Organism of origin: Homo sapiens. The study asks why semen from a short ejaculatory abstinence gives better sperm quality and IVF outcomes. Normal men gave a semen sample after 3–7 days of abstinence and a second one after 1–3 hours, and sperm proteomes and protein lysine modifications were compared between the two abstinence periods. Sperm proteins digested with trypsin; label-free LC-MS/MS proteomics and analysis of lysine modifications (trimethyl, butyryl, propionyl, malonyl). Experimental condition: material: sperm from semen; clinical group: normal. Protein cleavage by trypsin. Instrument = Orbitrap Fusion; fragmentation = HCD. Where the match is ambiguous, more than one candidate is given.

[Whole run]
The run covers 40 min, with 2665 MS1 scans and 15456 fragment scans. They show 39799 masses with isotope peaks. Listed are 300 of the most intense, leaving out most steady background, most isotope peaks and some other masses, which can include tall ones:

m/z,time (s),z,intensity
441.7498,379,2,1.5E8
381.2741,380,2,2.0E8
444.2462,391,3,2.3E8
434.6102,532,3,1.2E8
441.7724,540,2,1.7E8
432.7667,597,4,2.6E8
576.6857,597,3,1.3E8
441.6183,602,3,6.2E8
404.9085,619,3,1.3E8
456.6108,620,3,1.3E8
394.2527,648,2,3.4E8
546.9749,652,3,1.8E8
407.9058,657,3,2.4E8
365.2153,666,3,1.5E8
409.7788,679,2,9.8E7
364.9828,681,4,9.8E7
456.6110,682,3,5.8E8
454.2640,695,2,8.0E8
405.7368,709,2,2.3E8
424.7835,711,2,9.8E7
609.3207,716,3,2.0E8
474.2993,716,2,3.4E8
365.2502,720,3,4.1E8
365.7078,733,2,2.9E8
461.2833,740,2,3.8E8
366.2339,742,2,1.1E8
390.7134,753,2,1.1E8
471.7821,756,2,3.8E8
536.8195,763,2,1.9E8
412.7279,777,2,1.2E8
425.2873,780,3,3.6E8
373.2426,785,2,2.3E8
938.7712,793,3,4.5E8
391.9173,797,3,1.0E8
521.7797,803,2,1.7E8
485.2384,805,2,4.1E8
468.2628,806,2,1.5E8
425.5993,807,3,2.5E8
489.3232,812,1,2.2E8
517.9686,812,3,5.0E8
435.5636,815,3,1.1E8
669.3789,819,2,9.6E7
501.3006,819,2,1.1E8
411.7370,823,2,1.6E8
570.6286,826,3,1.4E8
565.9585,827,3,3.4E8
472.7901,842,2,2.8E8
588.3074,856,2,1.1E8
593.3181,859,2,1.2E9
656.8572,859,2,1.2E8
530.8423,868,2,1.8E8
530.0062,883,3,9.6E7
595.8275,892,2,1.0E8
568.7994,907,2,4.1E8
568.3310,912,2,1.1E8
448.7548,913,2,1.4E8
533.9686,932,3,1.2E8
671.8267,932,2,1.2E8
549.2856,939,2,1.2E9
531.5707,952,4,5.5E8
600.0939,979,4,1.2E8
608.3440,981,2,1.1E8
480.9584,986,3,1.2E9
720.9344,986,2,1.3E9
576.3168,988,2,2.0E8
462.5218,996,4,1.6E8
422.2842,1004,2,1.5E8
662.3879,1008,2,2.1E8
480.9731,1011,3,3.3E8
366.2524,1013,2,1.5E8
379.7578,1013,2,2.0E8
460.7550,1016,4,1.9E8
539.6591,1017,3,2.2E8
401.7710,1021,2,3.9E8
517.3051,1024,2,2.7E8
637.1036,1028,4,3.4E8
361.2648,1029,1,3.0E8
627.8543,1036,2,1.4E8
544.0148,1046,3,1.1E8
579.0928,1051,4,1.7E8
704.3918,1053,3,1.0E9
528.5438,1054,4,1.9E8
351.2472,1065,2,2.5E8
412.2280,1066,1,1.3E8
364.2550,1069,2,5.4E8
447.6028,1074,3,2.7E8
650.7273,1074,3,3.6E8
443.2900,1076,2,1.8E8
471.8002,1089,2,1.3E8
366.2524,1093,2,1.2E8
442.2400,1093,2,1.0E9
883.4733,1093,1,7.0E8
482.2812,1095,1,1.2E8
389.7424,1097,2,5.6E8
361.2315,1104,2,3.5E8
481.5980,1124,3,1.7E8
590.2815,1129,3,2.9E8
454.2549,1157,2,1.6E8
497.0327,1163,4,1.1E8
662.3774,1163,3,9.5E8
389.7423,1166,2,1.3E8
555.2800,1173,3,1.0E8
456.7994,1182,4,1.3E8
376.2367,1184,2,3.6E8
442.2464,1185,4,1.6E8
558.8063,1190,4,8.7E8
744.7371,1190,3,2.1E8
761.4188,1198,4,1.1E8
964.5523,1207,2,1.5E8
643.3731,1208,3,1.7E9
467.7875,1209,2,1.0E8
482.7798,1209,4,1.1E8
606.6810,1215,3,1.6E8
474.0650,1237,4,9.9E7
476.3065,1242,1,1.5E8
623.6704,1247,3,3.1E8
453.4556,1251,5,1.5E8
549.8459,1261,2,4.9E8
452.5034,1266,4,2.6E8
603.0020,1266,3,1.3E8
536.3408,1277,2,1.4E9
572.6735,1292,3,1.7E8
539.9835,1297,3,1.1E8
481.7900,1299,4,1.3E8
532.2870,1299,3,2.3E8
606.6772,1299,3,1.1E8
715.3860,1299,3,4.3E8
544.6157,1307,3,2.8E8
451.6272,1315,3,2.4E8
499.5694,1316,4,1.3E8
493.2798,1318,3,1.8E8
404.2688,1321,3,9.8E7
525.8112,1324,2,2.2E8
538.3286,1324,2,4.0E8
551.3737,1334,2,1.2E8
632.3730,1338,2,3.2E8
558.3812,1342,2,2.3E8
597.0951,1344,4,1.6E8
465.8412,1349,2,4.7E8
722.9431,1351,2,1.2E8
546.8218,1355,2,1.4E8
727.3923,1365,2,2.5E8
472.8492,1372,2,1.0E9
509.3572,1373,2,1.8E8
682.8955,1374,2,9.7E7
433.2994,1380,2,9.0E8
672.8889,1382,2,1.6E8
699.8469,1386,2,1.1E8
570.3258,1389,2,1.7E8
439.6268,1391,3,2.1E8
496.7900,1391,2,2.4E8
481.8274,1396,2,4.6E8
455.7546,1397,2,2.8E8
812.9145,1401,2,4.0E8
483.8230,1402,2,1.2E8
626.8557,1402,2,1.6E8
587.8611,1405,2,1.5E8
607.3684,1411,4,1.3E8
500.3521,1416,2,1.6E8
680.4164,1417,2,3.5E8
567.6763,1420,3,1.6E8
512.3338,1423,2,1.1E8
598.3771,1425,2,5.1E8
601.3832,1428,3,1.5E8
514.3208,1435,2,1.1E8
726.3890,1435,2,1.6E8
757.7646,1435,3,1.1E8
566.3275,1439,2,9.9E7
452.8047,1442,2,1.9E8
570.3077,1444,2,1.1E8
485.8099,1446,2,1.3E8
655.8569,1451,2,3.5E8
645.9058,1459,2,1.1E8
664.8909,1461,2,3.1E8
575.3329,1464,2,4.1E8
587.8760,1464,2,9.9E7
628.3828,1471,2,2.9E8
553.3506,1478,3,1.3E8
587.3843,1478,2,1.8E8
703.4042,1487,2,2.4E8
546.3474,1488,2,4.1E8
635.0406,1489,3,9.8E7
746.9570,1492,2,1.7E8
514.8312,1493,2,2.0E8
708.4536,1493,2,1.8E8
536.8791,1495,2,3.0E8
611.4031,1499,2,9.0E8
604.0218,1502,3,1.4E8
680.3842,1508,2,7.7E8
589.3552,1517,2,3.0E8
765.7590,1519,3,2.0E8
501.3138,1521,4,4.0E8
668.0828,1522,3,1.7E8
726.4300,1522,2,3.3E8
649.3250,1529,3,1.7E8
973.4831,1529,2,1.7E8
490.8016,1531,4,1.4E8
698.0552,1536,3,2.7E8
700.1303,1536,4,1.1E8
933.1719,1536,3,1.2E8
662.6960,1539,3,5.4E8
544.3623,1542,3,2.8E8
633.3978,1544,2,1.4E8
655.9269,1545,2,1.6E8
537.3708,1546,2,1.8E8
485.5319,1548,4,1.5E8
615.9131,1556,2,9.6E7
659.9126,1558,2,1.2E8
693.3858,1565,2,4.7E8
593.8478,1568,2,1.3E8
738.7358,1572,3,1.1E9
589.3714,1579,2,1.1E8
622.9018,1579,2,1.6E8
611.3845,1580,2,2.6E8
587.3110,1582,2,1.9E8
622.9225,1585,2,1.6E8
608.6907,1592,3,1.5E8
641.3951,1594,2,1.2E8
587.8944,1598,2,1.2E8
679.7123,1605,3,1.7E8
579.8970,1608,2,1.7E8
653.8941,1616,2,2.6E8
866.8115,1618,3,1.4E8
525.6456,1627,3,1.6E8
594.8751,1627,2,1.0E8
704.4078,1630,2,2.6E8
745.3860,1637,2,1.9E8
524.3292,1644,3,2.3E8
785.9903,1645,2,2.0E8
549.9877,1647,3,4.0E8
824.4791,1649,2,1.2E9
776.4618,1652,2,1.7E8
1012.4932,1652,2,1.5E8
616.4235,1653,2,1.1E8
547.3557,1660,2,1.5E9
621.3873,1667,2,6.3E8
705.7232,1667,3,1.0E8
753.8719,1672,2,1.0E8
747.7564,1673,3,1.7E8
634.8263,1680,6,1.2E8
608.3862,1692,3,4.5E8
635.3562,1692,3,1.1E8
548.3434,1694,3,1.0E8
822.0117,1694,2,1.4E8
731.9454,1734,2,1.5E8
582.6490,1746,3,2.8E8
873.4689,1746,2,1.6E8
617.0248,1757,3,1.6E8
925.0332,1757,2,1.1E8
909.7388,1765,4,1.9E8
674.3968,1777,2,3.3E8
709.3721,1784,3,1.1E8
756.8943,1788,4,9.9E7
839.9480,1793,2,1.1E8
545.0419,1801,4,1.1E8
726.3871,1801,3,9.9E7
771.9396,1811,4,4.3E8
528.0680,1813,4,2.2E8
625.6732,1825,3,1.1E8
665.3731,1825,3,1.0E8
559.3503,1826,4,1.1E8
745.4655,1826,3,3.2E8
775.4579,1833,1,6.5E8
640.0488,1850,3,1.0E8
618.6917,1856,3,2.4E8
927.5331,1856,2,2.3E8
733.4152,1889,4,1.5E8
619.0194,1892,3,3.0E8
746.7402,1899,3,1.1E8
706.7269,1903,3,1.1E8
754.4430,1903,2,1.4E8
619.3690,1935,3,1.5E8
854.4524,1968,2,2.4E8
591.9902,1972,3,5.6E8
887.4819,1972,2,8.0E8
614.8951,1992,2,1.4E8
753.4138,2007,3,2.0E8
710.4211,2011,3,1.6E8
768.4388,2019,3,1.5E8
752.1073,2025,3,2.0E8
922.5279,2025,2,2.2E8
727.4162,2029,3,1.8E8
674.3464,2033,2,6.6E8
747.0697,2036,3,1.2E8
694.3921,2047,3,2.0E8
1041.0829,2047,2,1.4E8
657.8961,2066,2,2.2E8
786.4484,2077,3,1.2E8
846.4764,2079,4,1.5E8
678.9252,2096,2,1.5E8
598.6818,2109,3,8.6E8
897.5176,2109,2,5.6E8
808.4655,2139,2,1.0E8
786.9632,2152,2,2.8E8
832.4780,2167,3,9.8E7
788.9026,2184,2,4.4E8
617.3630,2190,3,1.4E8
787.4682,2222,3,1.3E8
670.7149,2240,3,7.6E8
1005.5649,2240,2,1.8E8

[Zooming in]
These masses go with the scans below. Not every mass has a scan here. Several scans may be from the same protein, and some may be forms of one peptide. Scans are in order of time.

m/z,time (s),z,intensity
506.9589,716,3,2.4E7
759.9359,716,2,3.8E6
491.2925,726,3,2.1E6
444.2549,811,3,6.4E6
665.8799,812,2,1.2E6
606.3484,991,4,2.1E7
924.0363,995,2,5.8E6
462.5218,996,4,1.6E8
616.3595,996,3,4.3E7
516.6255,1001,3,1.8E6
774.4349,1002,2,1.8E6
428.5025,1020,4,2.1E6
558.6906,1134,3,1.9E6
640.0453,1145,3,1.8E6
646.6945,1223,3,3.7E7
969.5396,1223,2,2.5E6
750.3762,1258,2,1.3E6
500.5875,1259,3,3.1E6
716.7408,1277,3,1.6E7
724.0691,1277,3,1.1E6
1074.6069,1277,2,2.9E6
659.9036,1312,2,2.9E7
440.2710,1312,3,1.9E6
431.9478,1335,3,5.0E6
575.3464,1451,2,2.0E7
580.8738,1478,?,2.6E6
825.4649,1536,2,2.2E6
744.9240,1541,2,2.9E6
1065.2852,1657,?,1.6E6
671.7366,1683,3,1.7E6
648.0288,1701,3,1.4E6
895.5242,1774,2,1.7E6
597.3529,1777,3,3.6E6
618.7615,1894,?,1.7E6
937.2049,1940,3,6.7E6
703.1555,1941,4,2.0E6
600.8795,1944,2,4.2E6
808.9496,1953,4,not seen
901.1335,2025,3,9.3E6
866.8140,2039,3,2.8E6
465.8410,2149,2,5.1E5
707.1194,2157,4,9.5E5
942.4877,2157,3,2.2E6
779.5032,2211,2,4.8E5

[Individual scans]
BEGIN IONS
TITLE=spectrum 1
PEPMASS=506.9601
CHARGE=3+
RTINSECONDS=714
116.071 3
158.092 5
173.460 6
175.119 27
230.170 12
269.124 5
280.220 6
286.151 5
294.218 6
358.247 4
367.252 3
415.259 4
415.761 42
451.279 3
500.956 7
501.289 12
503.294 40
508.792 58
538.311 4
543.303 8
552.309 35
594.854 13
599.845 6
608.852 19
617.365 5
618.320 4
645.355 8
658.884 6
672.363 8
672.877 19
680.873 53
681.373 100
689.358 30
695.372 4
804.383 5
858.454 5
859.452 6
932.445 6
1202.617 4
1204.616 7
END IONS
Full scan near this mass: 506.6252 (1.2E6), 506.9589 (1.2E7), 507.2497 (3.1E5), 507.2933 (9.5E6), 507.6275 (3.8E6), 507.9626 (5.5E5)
Call: (tmt)-K(tmt)QDADSLQR
P(correct): 99%
Fragment assignments: y1-NH3 at 158.092; y1 at 175.119; cleaved tag at 230.170; y2-NH3 at 286.151; b1++ at 294.218; b2++ at 358.247; b3++ at 415.761; b4++ at 451.279; p-H2O+++ at 500.956; p-NH3+++ at 501.289; y4 at 503.294; b5++ at 508.792; b6-H2O++ at 543.303; b6++ at 552.309; b7-H2O++ at 599.845; b7++ at 608.852; y5 at 618.320; b8++ at 672.877; y6 at 689.358; y7 at 804.383; y8 at 932.445

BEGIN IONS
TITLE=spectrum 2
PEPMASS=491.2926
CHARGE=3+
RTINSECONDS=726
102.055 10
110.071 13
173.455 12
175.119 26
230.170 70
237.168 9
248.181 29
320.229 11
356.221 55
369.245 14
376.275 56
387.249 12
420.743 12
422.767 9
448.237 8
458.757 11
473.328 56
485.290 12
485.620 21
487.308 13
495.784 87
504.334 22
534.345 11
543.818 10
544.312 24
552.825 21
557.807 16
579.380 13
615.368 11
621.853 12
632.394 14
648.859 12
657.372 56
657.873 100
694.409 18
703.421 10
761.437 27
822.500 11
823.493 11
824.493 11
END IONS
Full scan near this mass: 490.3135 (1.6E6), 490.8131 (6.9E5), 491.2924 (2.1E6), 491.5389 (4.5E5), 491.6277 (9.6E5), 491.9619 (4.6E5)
Call: (tmt)-RPLDEQQK(tmt)
P(correct): 99%
Fragment assignments: imm(E) at 102.055; cleaved tag at 230.170; b4++ at 356.221; y1 at 376.275; b5++ at 420.743; p-H2O+++ at 485.290; p-NH3+++ at 485.620; y2-NH3 at 487.308; y2 at 504.334; b3-NH3 at 579.380; y3-NH3 at 615.368; y3 at 632.394; b4-NH3 at 694.409; y4 at 761.437

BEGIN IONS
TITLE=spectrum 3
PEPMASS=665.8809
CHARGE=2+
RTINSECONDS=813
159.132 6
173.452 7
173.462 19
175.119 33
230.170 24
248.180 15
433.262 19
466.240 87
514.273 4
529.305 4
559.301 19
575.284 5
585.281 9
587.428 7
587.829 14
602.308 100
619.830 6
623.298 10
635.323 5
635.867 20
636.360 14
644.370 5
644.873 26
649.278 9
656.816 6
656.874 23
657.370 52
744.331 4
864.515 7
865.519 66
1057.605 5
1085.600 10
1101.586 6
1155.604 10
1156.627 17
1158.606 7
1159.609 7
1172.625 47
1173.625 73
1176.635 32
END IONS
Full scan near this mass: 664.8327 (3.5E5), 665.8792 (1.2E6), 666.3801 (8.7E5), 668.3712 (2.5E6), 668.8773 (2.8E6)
Call: (tmt)-K(tmt)YDGYAR
P(correct): 85%
Fragment assignments: y1 at 175.119; cleaved tag at 230.170; y4 at 466.240; b1 at 587.428; p-H2O++ at 656.874; p-NH3++ at 657.370; y6 at 744.331; b3 at 865.519; a5 at 1057.605; b5 at 1085.600

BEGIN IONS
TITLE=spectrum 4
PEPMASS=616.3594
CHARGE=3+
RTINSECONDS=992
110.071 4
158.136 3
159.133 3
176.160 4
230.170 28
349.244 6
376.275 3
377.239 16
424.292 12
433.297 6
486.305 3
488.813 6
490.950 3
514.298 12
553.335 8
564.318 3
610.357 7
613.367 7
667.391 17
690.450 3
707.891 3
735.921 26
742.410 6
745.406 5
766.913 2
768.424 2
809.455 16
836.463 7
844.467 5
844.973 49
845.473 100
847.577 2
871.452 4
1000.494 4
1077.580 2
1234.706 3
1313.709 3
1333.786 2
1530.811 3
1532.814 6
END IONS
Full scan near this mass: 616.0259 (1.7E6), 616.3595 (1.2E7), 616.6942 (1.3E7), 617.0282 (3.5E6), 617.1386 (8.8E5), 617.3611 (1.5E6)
Call: (tmt)-FHVEEEGK(tmt)GK(tmt)
P(correct): 99%
Fragment assignments: imm(H) at 110.071; cleaved tag at 230.170; a1 at 349.244; y1 at 376.275; b1 at 377.239; y4++ at 424.292; y2 at 433.297; a2 at 486.305; y5++ at 488.813; y9+++ at 490.950; b2 at 514.298; y6++ at 553.335; p-H2O+++ at 610.357; b3 at 613.367; y8++ at 667.391; b8++ at 707.891; y9++ at 735.921; b4 at 742.410; y4 at 847.577; b5 at 871.452; b6 at 1000.494; y7 at 1234.706

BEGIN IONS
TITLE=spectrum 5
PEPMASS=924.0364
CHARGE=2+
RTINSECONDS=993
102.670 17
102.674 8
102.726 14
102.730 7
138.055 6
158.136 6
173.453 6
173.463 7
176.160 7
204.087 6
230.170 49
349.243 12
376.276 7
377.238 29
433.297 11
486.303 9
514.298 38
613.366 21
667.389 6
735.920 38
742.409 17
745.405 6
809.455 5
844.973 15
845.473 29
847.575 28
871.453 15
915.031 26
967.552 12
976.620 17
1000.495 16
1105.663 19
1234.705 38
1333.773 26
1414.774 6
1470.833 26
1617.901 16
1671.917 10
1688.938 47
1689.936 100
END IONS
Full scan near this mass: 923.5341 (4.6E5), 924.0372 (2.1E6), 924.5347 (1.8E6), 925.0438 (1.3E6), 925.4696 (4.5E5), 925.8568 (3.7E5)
Same neutral mass as scan 4, in a different charge state and at about the same time. The peaks in common include that scan's b5, b6, y1, y2, y4, y7, y8++ and y9++.
Call: (tmt)-FHVEEEGK(tmt)GK(tmt)
P(correct): 99%
Fragment assignments: cleaved tag at 230.170; a1 at 349.243; y1 at 376.276; b1 at 377.238; y2 at 433.297; a2 at 486.303; b2 at 514.298; b3 at 613.366; y8++ at 667.389; y9++ at 735.920; b4 at 742.409; y4 at 847.575; b5 at 871.453; p-H2O++ at 915.031; y5 at 976.620; b6 at 1000.495; y6 at 1105.663; y7 at 1234.705; y8 at 1333.773; b8 at 1414.774; y9 at 1470.833

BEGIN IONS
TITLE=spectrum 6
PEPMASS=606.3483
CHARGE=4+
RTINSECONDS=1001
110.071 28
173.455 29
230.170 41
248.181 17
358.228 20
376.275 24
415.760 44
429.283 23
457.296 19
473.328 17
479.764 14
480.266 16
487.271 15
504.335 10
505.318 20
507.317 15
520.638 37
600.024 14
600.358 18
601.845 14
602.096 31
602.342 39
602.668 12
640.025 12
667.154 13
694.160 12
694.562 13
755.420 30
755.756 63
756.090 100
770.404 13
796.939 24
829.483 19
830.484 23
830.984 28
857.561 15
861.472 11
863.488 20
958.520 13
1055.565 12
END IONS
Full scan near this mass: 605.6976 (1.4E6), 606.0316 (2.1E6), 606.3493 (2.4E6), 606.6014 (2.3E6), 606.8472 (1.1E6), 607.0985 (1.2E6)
Call: (tmt)-K(tmt)QDQEK(tmt)DNMIEK(tmt)
P(correct): 90%
Fragment assignments: cleaved tag at 230.170; y1 at 376.275; b3++ at 415.760; y2 at 505.318; b7+++ at 520.638; p-H2O++++ at 601.845; p-NH3++++ at 602.096; p-NH3++++ 13C at 602.342; b10+++ at 640.025; y9++ at 796.939; y5 at 863.488

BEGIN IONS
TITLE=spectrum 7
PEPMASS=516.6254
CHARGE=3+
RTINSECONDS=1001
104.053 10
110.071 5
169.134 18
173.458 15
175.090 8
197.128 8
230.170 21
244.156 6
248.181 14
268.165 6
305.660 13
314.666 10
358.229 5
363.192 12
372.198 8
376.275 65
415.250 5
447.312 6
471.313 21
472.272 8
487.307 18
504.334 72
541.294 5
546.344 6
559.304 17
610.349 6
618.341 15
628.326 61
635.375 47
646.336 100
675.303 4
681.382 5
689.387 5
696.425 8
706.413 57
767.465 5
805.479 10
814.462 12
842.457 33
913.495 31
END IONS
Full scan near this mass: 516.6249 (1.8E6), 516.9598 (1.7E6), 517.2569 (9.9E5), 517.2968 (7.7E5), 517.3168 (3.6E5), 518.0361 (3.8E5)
Call: (tmt)-GQGSSPVAMQK(tmt)
P(correct): 99%
Fragment assignments: imm(M) at 104.053; int PV-CO at 169.134; int PV at 197.128; cleaved tag at 230.170; y2-NH3++ at 244.156; int PVA at 268.165; y1 at 376.275; b2 at 415.250; b3 at 472.272; y2-NH3 at 487.307; y2 at 504.334; b4-H2O at 541.294; b4 at 559.304; a5 at 618.341; b5-H2O at 628.326; y3 at 635.375; b5 at 646.336; y4-NH3 at 689.387; y4 at 706.413; y5 at 805.479; a7 at 814.462; b7 at 842.457; b8 at 913.495

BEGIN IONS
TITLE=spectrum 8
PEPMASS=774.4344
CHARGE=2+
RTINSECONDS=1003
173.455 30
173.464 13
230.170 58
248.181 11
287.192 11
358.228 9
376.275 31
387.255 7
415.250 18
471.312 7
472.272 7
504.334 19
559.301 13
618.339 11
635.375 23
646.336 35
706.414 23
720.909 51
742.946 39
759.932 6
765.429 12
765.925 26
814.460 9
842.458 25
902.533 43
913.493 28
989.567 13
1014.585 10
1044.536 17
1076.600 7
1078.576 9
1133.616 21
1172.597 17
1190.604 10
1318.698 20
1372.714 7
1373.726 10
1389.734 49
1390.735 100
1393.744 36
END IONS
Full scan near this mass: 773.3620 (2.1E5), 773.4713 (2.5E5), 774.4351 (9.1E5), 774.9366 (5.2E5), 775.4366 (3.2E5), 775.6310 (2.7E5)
Same neutral mass as scan 7, at another charge and at about the same time. The peaks in common include scan 7's b4, b5, b7, b8, y1, y2, y3 and y4.
Call: (tmt)-GQGSSPVAMQK(tmt)
P(correct): 99%
Fragment assignments: cleaved tag at 230.170; b1 at 287.192; y1 at 376.275; a2 at 387.255; b2 at 415.250; b3 at 472.272; y2 at 504.334; b4 at 559.301; a5 at 618.339; y3 at 635.375; b5 at 646.336; y4 at 706.414; p-H2O++ at 765.429; p-NH3++ at 765.925; a7 at 814.460; b7 at 842.458; y6 at 902.533; b8 at 913.493; y7 at 989.567; b9 at 1044.536; y8 at 1076.600; y9 at 1133.616; b10 at 1172.597

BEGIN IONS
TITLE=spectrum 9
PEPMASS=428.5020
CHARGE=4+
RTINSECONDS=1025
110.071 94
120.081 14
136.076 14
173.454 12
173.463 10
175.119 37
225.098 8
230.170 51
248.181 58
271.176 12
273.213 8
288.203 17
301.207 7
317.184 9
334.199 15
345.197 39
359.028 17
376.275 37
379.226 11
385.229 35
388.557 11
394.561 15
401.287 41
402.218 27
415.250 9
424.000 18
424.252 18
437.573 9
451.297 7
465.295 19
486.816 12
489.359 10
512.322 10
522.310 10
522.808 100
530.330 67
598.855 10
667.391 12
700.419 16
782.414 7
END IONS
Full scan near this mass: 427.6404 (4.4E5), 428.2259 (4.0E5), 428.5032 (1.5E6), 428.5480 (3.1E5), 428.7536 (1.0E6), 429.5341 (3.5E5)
Call: (tmt)-N(deam)GLGK(tmt)DHEILR
P(correct): 99%
Fragment assignments: imm(H) at 110.071; y1 at 175.119; cleaved tag at 230.170; y2-NH3 at 271.176; y2 at 288.203; y5++ at 334.199; b1 at 345.197; b7+++ at 394.561; y3 at 401.287; b2 at 402.218; p-H2O++++ at 424.000; p-H2O++++ 13C at 424.252; b8+++ at 437.573; b5++ at 465.295; y4-H2O at 512.322; b6++ at 522.808; y4 at 530.330; y8++ at 598.855; y5 at 667.391; y6 at 782.414

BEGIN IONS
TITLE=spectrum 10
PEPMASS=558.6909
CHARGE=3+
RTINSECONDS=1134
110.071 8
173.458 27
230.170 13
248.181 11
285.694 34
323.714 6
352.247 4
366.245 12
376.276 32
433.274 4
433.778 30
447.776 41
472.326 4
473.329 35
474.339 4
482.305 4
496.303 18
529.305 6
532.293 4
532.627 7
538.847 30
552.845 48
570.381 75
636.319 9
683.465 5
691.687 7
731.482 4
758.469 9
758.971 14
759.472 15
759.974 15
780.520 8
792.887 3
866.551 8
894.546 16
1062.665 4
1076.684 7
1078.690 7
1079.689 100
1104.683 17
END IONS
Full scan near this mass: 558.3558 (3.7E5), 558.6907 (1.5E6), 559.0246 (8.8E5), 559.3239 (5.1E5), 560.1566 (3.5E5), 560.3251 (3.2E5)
Call: (tmt)-K(tmt)GSYPLPPK(tmt)
P(correct): 99%
Fragment assignments: cleaved tag at 230.170; y3++ at 285.694; b3++ at 366.245; y1 at 376.276; b4++ at 447.776; y2 at 473.329; b5++ at 496.303; b6++ at 552.845; y3 at 570.381; y4 at 683.465; b3 at 731.482; y5 at 780.520; a4 at 866.551; b4 at 894.546; a6 at 1076.684; b6 at 1104.683

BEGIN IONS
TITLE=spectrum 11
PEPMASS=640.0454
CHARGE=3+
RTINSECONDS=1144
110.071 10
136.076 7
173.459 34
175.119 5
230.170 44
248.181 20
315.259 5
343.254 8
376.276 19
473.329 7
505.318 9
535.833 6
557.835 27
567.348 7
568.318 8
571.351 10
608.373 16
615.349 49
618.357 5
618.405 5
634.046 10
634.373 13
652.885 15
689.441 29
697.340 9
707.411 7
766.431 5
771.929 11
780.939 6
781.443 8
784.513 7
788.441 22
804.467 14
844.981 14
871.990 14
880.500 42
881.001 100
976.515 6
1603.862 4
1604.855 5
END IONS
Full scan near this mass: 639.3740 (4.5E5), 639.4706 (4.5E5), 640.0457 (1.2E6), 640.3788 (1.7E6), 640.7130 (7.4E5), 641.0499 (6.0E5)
Call: (tmt)-IGNAK(tmt)GDDALEK(tmt)
P(correct): 99%
Fragment assignments: cleaved tag at 230.170; a1 at 315.259; b1 at 343.254; y1 at 376.276; y2 at 505.318; b7++ at 557.835; b4-H2O at 567.348; b8++ at 615.349; y3 at 618.405; p-H2O+++ at 634.046; p-NH3+++ at 634.373; y4 at 689.441; b10++ at 707.411; b11++ at 771.929; y11++ at 788.441; y5 at 804.467; y7 at 976.515

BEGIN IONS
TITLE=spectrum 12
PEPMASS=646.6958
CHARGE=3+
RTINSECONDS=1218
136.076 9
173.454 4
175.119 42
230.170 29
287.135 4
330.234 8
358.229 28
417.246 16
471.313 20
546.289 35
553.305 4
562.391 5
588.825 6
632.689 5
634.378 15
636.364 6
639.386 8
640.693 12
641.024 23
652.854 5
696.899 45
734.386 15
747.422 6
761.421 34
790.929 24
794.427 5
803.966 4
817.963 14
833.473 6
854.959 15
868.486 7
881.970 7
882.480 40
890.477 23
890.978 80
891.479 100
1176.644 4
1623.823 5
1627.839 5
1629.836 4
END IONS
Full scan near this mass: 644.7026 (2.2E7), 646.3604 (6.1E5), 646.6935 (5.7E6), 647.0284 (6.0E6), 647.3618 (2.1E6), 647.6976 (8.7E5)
Call: (tmt)-QLYQASK(tmt)DELER
P(correct): 99%
Fragment assignments: imm(Y) at 136.076; y1 at 175.119; cleaved tag at 230.170; y2-NH3 at 287.135; a1 at 330.234; b1 at 358.229; y3 at 417.246; b2 at 471.313; y4 at 546.289; y7++ at 553.305; y8++ at 588.825; b3 at 634.378; b7++ at 639.386; p-H2O+++ at 640.693; p-NH3+++ at 641.024; y9++ at 652.854; b8++ at 696.899; y10++ at 734.386; b9++ at 761.421; y11++ at 790.929; b10++ at 817.963; b5 at 833.473; b11++ at 882.480; y8 at 1176.644

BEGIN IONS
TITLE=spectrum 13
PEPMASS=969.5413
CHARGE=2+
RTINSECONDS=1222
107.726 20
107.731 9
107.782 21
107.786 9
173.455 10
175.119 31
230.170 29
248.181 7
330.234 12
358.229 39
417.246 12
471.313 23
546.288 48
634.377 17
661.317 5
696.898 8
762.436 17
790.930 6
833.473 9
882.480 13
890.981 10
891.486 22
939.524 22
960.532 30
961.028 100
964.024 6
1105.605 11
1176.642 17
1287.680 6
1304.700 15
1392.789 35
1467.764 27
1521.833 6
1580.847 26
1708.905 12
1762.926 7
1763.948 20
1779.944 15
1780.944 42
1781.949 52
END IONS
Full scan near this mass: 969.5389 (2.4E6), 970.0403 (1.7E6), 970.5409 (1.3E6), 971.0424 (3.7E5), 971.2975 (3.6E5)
The same neutral mass as scan 12, in a different charge state and at about the same time. The peaks in common include scan 12's b5, b8++, b11++, y1, y3, y4, y8 and y11++.
Call: (tmt)-QLYQASK(tmt)DELER
P(correct): 99%
Fragment assignments: y1 at 175.119; cleaved tag at 230.170; a1 at 330.234; b1 at 358.229; y3 at 417.246; b2 at 471.313; y4 at 546.288; b3 at 634.377; y5 at 661.317; b8++ at 696.898; b4 at 762.436; y11++ at 790.930; b5 at 833.473; b11++ at 882.480; p-H2O++ at 960.532; p-NH3++ at 961.028; y7 at 1105.605; y8 at 1176.642; y9-NH3 at 1287.680; y9 at 1304.700; b8 at 1392.789; y10 at 1467.764; b9 at 1521.833; y11 at 1580.847; b11 at 1763.948

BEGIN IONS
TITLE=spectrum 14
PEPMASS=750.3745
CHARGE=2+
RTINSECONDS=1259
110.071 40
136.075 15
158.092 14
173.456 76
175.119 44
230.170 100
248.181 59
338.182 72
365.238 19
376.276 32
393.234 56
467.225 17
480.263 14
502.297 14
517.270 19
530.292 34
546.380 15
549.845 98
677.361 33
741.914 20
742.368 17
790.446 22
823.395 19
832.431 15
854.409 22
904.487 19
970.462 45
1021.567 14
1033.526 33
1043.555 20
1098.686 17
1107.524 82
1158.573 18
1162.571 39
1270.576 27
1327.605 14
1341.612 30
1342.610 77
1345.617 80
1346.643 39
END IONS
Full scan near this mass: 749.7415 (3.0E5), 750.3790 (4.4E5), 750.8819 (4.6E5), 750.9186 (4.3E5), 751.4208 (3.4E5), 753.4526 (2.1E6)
Call: (tmt)-YHFLNEEYR
P(correct): 90%
Fragment assignments: imm(H) at 110.071; imm(Y) at 136.075; y1-NH3 at 158.092; y1 at 175.119; cleaved tag at 230.170; y2 at 338.182; a1 at 365.238; b1 at 393.234; y3 at 467.225; a2 at 502.297; b6++ at 517.270; b2 at 530.292; b3 at 677.361; b4 at 790.446; y6 at 823.395; b5 at 904.487; y7 at 970.462; b6 at 1033.526; y8 at 1107.524; b7 at 1162.571

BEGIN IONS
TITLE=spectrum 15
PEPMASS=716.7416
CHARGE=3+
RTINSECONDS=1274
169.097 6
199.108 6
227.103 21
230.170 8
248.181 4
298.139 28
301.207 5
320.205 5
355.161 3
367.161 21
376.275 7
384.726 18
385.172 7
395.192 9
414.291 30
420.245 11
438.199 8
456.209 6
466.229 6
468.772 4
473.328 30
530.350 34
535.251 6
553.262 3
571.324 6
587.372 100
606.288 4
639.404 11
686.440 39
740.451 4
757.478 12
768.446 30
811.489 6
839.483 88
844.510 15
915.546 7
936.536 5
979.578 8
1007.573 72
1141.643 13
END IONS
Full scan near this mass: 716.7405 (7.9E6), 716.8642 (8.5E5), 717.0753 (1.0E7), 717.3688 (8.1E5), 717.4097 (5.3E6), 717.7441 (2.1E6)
Call: (tmt)-ALPQEAPAPEASAVGGPK(tmt)
P(correct): 99%
Fragment assignments: int AP at 169.097; int PE-CO at 199.108; int PE at 227.103; cleaved tag at 230.170; int EAP at 298.139; b1 at 301.207; int PQE at 355.161; y1 at 376.275; int PEAS at 385.172; int PAPE at 395.192; b2 at 414.291; int PEASA at 456.209; int PAPEA at 466.229; y2 at 473.328; y3 at 530.350; int PAPEAS at 553.262; y10++ at 571.324; y4 at 587.372; b4 at 639.404; y5 at 686.440; y6-NH3 at 740.451; y6 at 757.478; b5 at 768.446; a6 at 811.489; b6 at 839.483; y7 at 844.510; y8 at 915.546; b7 at 936.536; a8 at 979.578; b8 at 1007.573; y10 at 1141.643

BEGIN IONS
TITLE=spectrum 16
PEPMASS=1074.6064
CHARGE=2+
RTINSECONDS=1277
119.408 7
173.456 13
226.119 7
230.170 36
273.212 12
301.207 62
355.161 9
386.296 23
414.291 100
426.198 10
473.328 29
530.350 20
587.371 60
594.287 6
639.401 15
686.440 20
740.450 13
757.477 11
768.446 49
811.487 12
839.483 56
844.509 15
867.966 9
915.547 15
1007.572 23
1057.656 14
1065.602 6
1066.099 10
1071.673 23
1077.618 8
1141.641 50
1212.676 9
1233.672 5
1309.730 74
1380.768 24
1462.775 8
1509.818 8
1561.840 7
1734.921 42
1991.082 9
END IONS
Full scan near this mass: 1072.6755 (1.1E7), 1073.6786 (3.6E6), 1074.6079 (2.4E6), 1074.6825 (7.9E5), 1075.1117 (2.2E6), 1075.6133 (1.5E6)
Same neutral mass as scan 15, at another charge and at about the same time. The peaks in common include scan 15's y2, y3, y4, y5, y6, y7, y8 and y10.
Call: (tmt)-ALPQEAPAPEASAVGGPK(tmt)
P(correct): 99%
Fragment assignments: int PQ at 226.119; cleaved tag at 230.170; a1 at 273.212; b1 at 301.207; int PQE at 355.161; a2 at 386.296; b2 at 414.291; int PQEA at 426.198; y2 at 473.328; y3 at 530.350; y4 at 587.371; int PQEAPA at 594.287; b4 at 639.401; y5 at 686.440; y6-NH3 at 740.450; y6 at 757.477; b5 at 768.446; a6 at 811.487; b6 at 839.483; y7 at 844.509; y16++ at 867.966; y8 at 915.547; b8 at 1007.572; p-H2O++ at 1065.602; p-NH3++ at 1066.099; y10 at 1141.641; y11 at 1212.676; b10 at 1233.672; y12 at 1309.730; y13 at 1380.768; b13 at 1462.775; y14 at 1509.818; b14 at 1561.840; y16 at 1734.921

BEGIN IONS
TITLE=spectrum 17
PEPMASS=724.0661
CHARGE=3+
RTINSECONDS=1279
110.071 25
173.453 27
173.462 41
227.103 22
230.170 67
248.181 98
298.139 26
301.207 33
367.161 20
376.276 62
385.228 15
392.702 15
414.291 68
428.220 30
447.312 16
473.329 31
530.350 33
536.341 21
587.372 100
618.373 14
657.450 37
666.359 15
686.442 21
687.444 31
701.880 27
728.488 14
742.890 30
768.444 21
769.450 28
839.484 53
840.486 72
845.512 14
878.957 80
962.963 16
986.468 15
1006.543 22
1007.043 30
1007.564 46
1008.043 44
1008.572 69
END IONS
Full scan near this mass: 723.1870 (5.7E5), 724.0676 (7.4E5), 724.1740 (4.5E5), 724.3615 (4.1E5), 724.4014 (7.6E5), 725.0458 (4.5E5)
Relative to scan 15, this peptide measures about 21.97 Da heavier. Recurring here: that scan's b5, b6, b8, y1, y2, y3, y4 and y5.
Call: (tmt)-ALPQEAPAPEASAVGGPK(tmt), carrying a sodium ion in place of a proton (+21.982 Da) at an undetermined site
P(correct): 90%
Fragment assignments: cleaved tag at 230.170; int EAP at 298.139; b1 at 301.207; y1 at 376.276; b2 at 414.291; y2 at 473.329; y3 at 530.350; y4 at 587.372; y12++ at 666.359; y5 at 686.442; y13++ at 701.880; b5 at 768.444; b6 at 839.484; y16++ at 878.957; b8 at 1007.564

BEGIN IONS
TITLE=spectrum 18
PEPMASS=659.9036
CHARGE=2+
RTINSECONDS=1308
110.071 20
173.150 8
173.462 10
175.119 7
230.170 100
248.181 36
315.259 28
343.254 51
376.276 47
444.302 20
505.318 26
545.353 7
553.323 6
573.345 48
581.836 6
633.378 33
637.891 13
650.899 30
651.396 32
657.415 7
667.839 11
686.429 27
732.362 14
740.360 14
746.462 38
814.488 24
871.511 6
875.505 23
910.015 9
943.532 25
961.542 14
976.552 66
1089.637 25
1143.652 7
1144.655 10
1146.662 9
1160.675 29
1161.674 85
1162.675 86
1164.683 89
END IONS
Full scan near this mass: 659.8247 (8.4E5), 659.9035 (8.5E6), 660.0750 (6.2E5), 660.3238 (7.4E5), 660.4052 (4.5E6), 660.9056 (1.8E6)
Call: (tmt)-LTELQEK(tmt)
P(correct): 98%
Fragment assignments: cleaved tag at 230.170; a1 at 315.259; b1 at 343.254; y1 at 376.276; b2 at 444.302; y2 at 505.318; a3 at 545.353; b3 at 573.345; y3 at 633.378; p-H2O++ at 650.899; p-NH3++ at 651.396; b4 at 686.429; y4 at 746.462; b5 at 814.488; y5 at 875.505; b6 at 943.532; y6 at 976.552

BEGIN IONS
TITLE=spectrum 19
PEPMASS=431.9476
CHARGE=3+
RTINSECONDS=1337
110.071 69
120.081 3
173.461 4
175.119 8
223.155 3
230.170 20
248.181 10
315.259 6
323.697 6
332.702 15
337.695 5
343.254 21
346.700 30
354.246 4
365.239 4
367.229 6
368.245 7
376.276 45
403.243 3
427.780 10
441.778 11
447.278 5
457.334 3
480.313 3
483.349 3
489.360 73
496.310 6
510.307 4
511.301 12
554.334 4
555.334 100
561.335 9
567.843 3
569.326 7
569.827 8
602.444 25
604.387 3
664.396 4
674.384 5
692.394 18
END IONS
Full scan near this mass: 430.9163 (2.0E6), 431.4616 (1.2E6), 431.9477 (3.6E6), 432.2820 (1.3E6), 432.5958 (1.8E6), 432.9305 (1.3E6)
Call: (tmt)-LPDHLIK(tmt)
P(correct): 99%
Fragment assignments: imm(H) at 110.071; cleaved tag at 230.170; a1 at 315.259; b4-H2O++ at 337.695; b1 at 343.254; b4++ at 346.700; y1 at 376.276; b5++ at 403.243; y2 at 489.360; b3 at 555.334; y3 at 602.444; a4 at 664.396; b4-H2O at 674.384; b4 at 692.394

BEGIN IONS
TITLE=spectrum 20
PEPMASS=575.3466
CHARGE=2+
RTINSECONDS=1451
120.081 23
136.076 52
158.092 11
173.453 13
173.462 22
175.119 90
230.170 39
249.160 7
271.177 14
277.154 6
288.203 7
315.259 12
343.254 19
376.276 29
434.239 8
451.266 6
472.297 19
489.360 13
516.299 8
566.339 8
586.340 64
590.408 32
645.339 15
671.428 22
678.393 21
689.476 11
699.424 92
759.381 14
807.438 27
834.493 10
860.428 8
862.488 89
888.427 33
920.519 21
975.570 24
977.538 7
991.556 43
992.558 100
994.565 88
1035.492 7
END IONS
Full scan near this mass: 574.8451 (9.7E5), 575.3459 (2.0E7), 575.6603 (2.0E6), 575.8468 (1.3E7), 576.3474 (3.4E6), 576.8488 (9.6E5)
Call: (tmt)-IENIYIR
P(correct): 99%
Fragment assignments: imm(Y) at 136.076; y1-NH3 at 158.092; y1 at 175.119; cleaved tag at 230.170; int IY-CO at 249.160; y2-NH3 at 271.177; int IY at 277.154; y2 at 288.203; a1 at 315.259; b1 at 343.254; y3-NH3 at 434.239; y3 at 451.266; b2 at 472.297; p-H2O++ at 566.339; b3 at 586.340; a4 at 671.428; y5 at 678.393; b4 at 699.424; y6 at 807.438; a5 at 834.493; b5 at 862.488; b6 at 975.570
Probably mixed in: (tmt)-TNAENEFVTIK(tmt) (3+, m/z 575.33): y1 at 376.276; y2 at 489.360; b3 at 516.299; y3 at 590.408; b4 at 645.339; y4 at 689.476; b5 at 759.381; b6 at 888.427; b7 at 1035.492

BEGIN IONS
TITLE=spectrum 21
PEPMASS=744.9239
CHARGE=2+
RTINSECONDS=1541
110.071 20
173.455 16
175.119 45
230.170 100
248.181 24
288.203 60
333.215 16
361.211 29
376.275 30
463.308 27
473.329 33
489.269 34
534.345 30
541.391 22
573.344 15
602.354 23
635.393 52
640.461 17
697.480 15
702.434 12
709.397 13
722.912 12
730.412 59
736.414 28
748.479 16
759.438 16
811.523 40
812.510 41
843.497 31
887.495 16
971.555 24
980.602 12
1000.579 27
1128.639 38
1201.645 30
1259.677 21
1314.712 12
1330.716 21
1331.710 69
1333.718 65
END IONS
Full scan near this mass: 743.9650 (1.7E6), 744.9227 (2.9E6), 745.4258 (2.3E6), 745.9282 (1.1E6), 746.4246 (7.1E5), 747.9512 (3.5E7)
Call: (tmt)-MQLQLQTELR
P(correct): 99%
Fragment assignments: y1 at 175.119; cleaved tag at 230.170; y2 at 288.203; a1 at 333.215; b1 at 361.211; b2 at 489.269; b3 at 602.354; b4 at 730.412; p-NH3++ at 736.414; y6 at 759.438; b5 at 843.497; y7 at 887.495; b6 at 971.555; y8 at 1000.579; y9 at 1128.639; b8 at 1201.645

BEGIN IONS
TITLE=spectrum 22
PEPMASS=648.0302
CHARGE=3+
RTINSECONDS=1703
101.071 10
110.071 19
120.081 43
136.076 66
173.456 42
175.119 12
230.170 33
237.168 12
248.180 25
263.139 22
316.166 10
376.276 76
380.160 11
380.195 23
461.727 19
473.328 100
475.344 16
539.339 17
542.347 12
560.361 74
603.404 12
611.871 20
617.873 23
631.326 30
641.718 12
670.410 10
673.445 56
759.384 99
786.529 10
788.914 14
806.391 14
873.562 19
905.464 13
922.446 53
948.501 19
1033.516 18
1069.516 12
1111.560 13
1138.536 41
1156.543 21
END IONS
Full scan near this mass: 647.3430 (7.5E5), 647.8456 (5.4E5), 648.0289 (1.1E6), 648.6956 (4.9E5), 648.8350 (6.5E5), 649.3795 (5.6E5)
Call: (tmt)-ESGQQYFSIISPK(tmt)
P(correct): 99%
Fragment assignments: imm(Q) at 101.071; imm(F) at 120.081; imm(Y) at 136.076; cleaved tag at 230.170; y2++ at 237.168; y1 at 376.276; y2 at 473.328; y3-H2O at 542.347; y3 at 560.361; b4 at 631.326; y4 at 673.445; b5 at 759.384; y5 at 786.529; y6 at 873.562; b6 at 922.446; b7 at 1069.516; b8-H2O at 1138.536; b8 at 1156.543

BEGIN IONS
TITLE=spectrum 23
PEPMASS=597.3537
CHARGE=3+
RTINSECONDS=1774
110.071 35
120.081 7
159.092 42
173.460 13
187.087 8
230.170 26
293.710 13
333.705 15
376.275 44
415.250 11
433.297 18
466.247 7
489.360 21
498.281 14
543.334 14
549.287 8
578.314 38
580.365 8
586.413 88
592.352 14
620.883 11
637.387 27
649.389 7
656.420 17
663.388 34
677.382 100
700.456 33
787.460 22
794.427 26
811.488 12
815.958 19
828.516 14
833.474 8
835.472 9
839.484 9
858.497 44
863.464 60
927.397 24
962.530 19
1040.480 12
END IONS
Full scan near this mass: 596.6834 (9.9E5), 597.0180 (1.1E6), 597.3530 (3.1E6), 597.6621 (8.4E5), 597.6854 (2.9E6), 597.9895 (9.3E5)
Call: (tmt)-NAYVWVQNPLK(tmt)
P(correct): 99%
Fragment assignments: imm(W) at 159.092; cleaved tag at 230.170; y3++ at 293.710; y1 at 376.275; b2 at 415.250; y2 at 489.360; b3 at 578.314; y3 at 586.413; a4 at 649.389; b4 at 677.382; y4 at 700.456; y5-NH3 at 811.488; y5 at 828.516; a5 at 835.472; b5 at 863.464; b6 at 962.530
Probably mixed in: (tmt)-VVDLMAHMASK(tmt)E (3+, m/z 597.00): b3 at 543.334; y3 at 592.352; b4 at 656.420; y4 at 663.388; b5 at 787.460; y5 at 794.427; b6 at 858.497

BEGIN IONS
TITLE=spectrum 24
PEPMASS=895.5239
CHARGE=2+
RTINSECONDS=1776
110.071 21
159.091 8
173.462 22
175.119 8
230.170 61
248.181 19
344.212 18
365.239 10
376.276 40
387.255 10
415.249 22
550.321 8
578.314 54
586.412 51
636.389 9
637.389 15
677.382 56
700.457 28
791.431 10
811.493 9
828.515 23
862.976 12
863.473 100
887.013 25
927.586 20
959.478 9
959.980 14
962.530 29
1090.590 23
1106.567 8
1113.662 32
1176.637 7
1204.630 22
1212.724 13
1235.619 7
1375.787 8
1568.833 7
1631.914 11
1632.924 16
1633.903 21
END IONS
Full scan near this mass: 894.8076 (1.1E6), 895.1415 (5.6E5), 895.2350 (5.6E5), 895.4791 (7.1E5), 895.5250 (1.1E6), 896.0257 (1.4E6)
Same neutral mass as scan 23, at another charge and at about the same time. Recurring here: scan 23's b2, b3, b4, b6, y1, y3, y4 and y5.
Call: (tmt)-NAYVWVQNPLK(tmt)
P(correct): 99%
Fragment assignments: imm(W) at 159.091; cleaved tag at 230.170; b1 at 344.212; y1 at 376.276; a2 at 387.255; b2 at 415.249; a3 at 550.321; b3 at 578.314; y3 at 586.412; b4 at 677.382; y4 at 700.457; y5-NH3 at 811.493; y5 at 828.515; p-NH3++ at 887.013; y6 at 927.586; b6 at 962.530; b7 at 1090.590; y7 at 1113.662; a8 at 1176.637; b8 at 1204.630; y8 at 1212.724; y9 at 1375.787

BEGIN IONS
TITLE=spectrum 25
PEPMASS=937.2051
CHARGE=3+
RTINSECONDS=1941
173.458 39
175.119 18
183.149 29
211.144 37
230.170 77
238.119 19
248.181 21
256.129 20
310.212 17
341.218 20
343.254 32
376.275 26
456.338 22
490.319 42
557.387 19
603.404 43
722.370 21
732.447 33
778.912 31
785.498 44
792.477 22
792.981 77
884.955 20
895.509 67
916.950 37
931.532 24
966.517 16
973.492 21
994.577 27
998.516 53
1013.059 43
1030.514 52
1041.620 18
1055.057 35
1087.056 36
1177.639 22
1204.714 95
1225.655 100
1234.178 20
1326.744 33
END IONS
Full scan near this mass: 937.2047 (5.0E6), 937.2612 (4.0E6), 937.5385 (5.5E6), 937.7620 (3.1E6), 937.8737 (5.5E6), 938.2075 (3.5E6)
Call: (tmt)-LITIN(deam)QQWK(tmt)PIEELQNVQR
P(correct): 90%
Fragment assignments: y1 at 175.119; cleaved tag at 230.170; b1 at 343.254; b2 at 456.338; b3 at 557.387; b5 at 785.498; b9++ at 792.981; p-NH3+++ at 931.532; y14++ at 1013.059; b7 at 1041.620; y17++ at 1177.639; y10 at 1225.655; y18++ at 1234.178

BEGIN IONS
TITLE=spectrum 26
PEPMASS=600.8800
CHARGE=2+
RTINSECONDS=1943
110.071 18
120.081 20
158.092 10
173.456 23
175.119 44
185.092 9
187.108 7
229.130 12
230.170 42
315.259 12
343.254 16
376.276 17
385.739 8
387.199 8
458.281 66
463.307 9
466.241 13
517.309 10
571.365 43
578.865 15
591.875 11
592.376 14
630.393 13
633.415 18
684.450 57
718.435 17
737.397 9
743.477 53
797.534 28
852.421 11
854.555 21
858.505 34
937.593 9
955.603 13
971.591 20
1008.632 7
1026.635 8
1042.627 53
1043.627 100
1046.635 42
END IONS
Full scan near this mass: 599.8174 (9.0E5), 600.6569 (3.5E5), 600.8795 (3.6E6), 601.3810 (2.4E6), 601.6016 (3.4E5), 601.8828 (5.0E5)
Call: (tmt)-LDILLGTAR
P(correct): 99%
Fragment assignments: y1-NH3 at 158.092; y1 at 175.119; y2-NH3 at 229.130; cleaved tag at 230.170; a1 at 315.259; b1 at 343.254; y4-NH3 at 387.199; b2 at 458.281; y5 at 517.309; b3 at 571.365; p-H2O++ at 591.875; p-H2O++ 13C at 592.376; y6 at 630.393; b4 at 684.450; y7 at 743.477; b5 at 797.534; b6 at 854.555; y8 at 858.505; b7-H2O at 937.593; b7 at 955.603; b8-H2O at 1008.632; b8 at 1026.635

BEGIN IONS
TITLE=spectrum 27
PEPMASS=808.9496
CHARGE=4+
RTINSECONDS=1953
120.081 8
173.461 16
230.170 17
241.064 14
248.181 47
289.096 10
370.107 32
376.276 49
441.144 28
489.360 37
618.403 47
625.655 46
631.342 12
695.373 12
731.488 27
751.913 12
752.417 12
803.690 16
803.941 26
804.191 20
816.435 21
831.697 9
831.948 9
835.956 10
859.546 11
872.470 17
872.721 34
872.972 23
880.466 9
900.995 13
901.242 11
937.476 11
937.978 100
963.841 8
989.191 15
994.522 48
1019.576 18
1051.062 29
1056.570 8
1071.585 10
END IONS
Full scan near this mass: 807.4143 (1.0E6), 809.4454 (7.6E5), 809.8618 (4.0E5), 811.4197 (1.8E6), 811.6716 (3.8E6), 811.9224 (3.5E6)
Call: (tmt)-QK(tmt)HMYDQLEQDLLLC(cam)QLELK(tmt)
P(correct): 99%
Fragment assignments: cleaved tag at 230.170; int C(cam)Q at 289.096; y1 at 376.276; y2 at 489.360; y3 at 618.403; b11+++ at 625.655; b6++ at 631.342; b7++ at 695.373; y4 at 731.488; b8++ at 751.913; b8++ 13C at 752.417; b9++ at 816.435; y5 at 859.546; b17+++ at 872.470; b10++ at 880.466; b11++ at 937.978; b12++ at 994.522; y6 at 1019.576; b13++ at 1051.062

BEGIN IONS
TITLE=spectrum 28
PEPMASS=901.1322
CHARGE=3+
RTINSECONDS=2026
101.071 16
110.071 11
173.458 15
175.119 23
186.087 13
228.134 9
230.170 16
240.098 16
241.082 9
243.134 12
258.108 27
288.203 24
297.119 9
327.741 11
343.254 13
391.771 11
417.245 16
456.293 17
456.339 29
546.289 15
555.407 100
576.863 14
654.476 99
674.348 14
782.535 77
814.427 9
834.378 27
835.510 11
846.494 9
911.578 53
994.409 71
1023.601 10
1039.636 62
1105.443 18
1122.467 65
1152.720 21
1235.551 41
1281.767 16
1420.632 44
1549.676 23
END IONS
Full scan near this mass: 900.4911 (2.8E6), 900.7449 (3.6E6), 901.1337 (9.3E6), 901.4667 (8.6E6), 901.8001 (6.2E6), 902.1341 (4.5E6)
Call: (tmt)-LLVVQEQLEGQLQC(cam)C(cam)QEELR
P(correct): 99%
Fragment assignments: imm(Q) at 101.071; y1 at 175.119; int GQ at 186.087; int VQ at 228.134; cleaved tag at 230.170; int QE-H2O at 240.098; int LE at 243.134; int QE at 258.108; y2 at 288.203; b1 at 343.254; y3 at 417.245; b2 at 456.339; y4 at 546.289; b3 at 555.407; b4 at 654.476; y5 at 674.348; b5 at 782.535; y6 at 834.378; b6 at 911.578; y7 at 994.409; b7 at 1039.636; y8-NH3 at 1105.443; y8 at 1122.467; b8 at 1152.720; y9 at 1235.551; b9 at 1281.767; y11 at 1420.632; y12 at 1549.676

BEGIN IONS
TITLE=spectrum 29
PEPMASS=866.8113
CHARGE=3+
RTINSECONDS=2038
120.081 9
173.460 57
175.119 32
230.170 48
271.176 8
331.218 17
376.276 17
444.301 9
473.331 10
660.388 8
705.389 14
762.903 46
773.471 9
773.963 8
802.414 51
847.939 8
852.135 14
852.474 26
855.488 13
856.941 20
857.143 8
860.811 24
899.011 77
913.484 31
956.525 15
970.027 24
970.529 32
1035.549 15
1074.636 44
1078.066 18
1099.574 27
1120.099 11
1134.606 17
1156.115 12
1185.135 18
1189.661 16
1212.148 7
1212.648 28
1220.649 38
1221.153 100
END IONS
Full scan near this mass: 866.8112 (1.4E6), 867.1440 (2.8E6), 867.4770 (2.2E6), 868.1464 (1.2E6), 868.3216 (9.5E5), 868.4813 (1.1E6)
Call: (tmt)-TLNEDSYK(tmt)DSTLIMQLLR
P(correct): 99%
Fragment assignments: y1 at 175.119; cleaved tag at 230.170; y2-NH3 at 271.176; b1 at 331.218; b2 at 444.301; y5 at 660.388; b8++ at 705.389; b9++ at 762.903; y6 at 773.471; y11++ at 773.963; b5 at 802.414; b11-H2O++ at 847.939; y12++ at 855.488; b11++ at 856.941; p-H2O+++ at 860.811; y13++ at 899.011; b12++ at 913.484; y14++ at 956.525; b13++ at 970.027; b13++ 13C at 970.529; b14++ at 1035.549; y9 at 1074.636; y16++ at 1078.066; b15++ at 1099.574; y17++ at 1134.606; b16++ at 1156.115; y10 at 1189.661; b17++ at 1212.648

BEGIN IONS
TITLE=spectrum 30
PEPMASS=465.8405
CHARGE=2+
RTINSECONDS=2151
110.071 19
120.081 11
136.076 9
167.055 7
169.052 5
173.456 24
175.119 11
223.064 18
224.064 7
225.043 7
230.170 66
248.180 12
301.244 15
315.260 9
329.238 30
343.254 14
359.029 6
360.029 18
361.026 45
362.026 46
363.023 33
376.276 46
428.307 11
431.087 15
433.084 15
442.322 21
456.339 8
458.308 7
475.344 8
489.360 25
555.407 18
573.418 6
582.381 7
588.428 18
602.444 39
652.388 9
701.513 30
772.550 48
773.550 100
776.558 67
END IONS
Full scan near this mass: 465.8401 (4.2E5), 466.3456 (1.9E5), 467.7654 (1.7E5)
Call: none found

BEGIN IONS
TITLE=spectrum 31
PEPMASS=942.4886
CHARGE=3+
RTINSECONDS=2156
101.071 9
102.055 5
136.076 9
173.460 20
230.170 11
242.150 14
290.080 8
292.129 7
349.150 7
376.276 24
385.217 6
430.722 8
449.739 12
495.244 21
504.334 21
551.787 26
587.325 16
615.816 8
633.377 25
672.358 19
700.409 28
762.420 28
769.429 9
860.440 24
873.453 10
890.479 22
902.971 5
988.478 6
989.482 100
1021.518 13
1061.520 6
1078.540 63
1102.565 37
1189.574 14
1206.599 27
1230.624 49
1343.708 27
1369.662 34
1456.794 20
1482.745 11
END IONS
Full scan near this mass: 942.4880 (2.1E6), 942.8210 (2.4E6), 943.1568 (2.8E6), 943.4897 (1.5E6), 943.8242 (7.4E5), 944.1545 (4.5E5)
Call: (tmt)-LEDLC(cam)ELQLLYQGMQEEQK(tmt)
P(correct): 99%
Fragment assignments: imm(Q) at 101.071; imm(E) at 102.055; imm(Y) at 136.076; cleaved tag at 230.170; int LQ at 242.150; int C(cam)E at 290.080; int YQ at 292.129; int YQG at 349.150; y1 at 376.276; y2 at 504.334; b3 at 587.325; y3 at 633.377; b4 at 700.409; y4 at 762.420; b5 at 860.440; y5-NH3 at 873.453; y5 at 890.479; b6 at 989.482; y6 at 1021.518; y7-NH3 at 1061.520; y7 at 1078.540; b7 at 1102.565; y8-NH3 at 1189.574; y8 at 1206.599; b8 at 1230.624; b9 at 1343.708; y9 at 1369.662; b10 at 1456.794; y10 at 1482.745

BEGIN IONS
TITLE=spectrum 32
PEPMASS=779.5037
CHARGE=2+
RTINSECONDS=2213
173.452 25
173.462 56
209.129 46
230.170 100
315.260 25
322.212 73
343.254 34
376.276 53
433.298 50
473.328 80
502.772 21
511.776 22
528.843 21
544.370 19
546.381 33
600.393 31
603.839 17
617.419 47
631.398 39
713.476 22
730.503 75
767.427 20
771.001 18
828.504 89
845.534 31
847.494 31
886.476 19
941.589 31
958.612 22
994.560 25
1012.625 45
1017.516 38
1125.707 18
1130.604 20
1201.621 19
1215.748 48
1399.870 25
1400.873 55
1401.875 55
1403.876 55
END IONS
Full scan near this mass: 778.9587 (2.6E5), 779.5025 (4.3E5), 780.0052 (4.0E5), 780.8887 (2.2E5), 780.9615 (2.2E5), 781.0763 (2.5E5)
Call: (tmt)-LSGLLDLALGK(tmt)
P(correct): 99%
Fragment assignments: cleaved tag at 230.170; a1 at 315.260; b1 at 343.254; y1 at 376.276; y2 at 433.298; y3 at 546.381; b4 at 600.393; y4 at 617.419; b5 at 713.476; y5 at 730.503; b6 at 828.504; y6 at 845.534; b7 at 941.589; y7 at 958.612; b8 at 1012.625; b9 at 1125.707; y10 at 1215.748

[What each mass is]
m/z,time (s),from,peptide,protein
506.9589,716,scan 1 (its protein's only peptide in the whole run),(tmt)-K(tmt)QDADSLQR,FDPS (rests on one peptide)
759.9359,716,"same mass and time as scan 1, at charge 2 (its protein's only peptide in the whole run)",(tmt)-K(tmt)QDADSLQR,FDPS (rests on one peptide)
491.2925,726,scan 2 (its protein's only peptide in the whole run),(tmt)-RPLDEQQK(tmt),TGFBRAP1 (rests on one peptide)
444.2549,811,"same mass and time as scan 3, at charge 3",(tmt)-K(tmt)YDGYAR,MYO1E
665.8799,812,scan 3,(tmt)-K(tmt)YDGYAR,MYO1E
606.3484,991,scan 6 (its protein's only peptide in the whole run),(tmt)-K(tmt)QDQEK(tmt)DNMIEK(tmt),BBOF1 (rests on one peptide)
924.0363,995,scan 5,(tmt)-FHVEEEGK(tmt)GK(tmt),PGK1
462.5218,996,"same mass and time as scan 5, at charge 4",(tmt)-FHVEEEGK(tmt)GK(tmt),PGK1
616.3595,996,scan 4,(tmt)-FHVEEEGK(tmt)GK(tmt),PGK1
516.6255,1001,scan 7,(tmt)-GQGSSPVAMQK(tmt),VCL
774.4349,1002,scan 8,(tmt)-GQGSSPVAMQK(tmt),VCL
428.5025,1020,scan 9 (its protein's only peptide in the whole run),(tmt)-N(deam)GLGK(tmt)DHEILR,FUT8 (rests on one peptide)
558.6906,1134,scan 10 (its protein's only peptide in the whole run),(tmt)-K(tmt)GSYPLPPK(tmt),GALC (rests on one peptide)
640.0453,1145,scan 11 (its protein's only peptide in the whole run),(tmt)-IGNAK(tmt)GDDALEK(tmt),PSAT1 (rests on one peptide)
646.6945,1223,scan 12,(tmt)-QLYQASK(tmt)DELER,CCDC136
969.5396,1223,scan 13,(tmt)-QLYQASK(tmt)DELER,CCDC136
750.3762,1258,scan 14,(tmt)-YHFLNEEYR,CCDC136
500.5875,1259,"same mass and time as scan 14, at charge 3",(tmt)-YHFLNEEYR,CCDC136
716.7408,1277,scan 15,(tmt)-ALPQEAPAPEASAVGGPK(tmt),ARMC12
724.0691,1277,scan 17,(tmt)-ALPQEAPAPEASAVGGPK(tmt) + a sodium ion in place of a proton (+21.982 Da) (site open),ARMC12
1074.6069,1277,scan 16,(tmt)-ALPQEAPAPEASAVGGPK(tmt),ARMC12
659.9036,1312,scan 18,(tmt)-LTELQEK(tmt),CCDC136 (or a close relative)
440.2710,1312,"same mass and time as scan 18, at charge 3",(tmt)-LTELQEK(tmt),CCDC136 (or a close relative)
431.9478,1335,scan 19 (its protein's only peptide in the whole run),(tmt)-LPDHLIK(tmt),LIPA (rests on one peptide)
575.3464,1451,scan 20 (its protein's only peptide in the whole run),(tmt)-IENIYIR,ACSL6 (rests on one peptide)
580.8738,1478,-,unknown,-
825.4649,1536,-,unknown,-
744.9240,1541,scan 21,(tmt)-MQLQLQTELR,CCDC136
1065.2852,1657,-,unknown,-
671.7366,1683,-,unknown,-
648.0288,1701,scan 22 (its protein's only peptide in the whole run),(tmt)-ESGQQYFSIISPK(tmt),C1orf50 (rests on one peptide)
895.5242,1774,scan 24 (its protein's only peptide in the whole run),(tmt)-NAYVWVQNPLK(tmt),EDDM3B (rests on one peptide)
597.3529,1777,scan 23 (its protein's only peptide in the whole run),(tmt)-NAYVWVQNPLK(tmt),EDDM3B (rests on one peptide)
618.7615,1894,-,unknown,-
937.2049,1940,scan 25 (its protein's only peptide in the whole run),(tmt)-LITIN(deam)QQWK(tmt)PIEELQNVQR,NMES1 (rests on one peptide)
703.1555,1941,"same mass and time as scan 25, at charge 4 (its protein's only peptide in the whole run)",(tmt)-LITIN(deam)QQWK(tmt)PIEELQNVQR,NMES1 (rests on one peptide)
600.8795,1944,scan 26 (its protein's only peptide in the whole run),(tmt)-LDILLGTAR,IRAK1 (rests on one peptide)
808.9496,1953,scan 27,(tmt)-QK(tmt)HMYDQLEQDLLLC(cam)QLELK(tmt),CCDC136
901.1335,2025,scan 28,(tmt)-LLVVQEQLEGQLQC(cam)C(cam)QEELR,CCDC136
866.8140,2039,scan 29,(tmt)-TLNEDSYK(tmt)DSTLIMQLLR,YWHAQ (or a close relative)
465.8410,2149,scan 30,unknown,-
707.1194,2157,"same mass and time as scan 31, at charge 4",(tmt)-LEDLC(cam)ELQLLYQGMQEEQK(tmt),CCDC136
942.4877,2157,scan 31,(tmt)-LEDLC(cam)ELQLLYQGMQEEQK(tmt),CCDC136
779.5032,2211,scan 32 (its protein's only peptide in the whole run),(tmt)-LSGLLDLALGK(tmt),AMY1A (rests on one peptide)

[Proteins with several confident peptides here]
- Scans 12, 13, 14, 18, 21, 27, 28 and 31: 7 peptides of Coiled-coil domain-containing protein 136 (CCDC136, Q96JN2). These scans cover residues 233-241, 391-400, 486-517, 543-549, 608-626 and 946-965 of its 1154 residues. 1 of the peptides could also come from a close relative.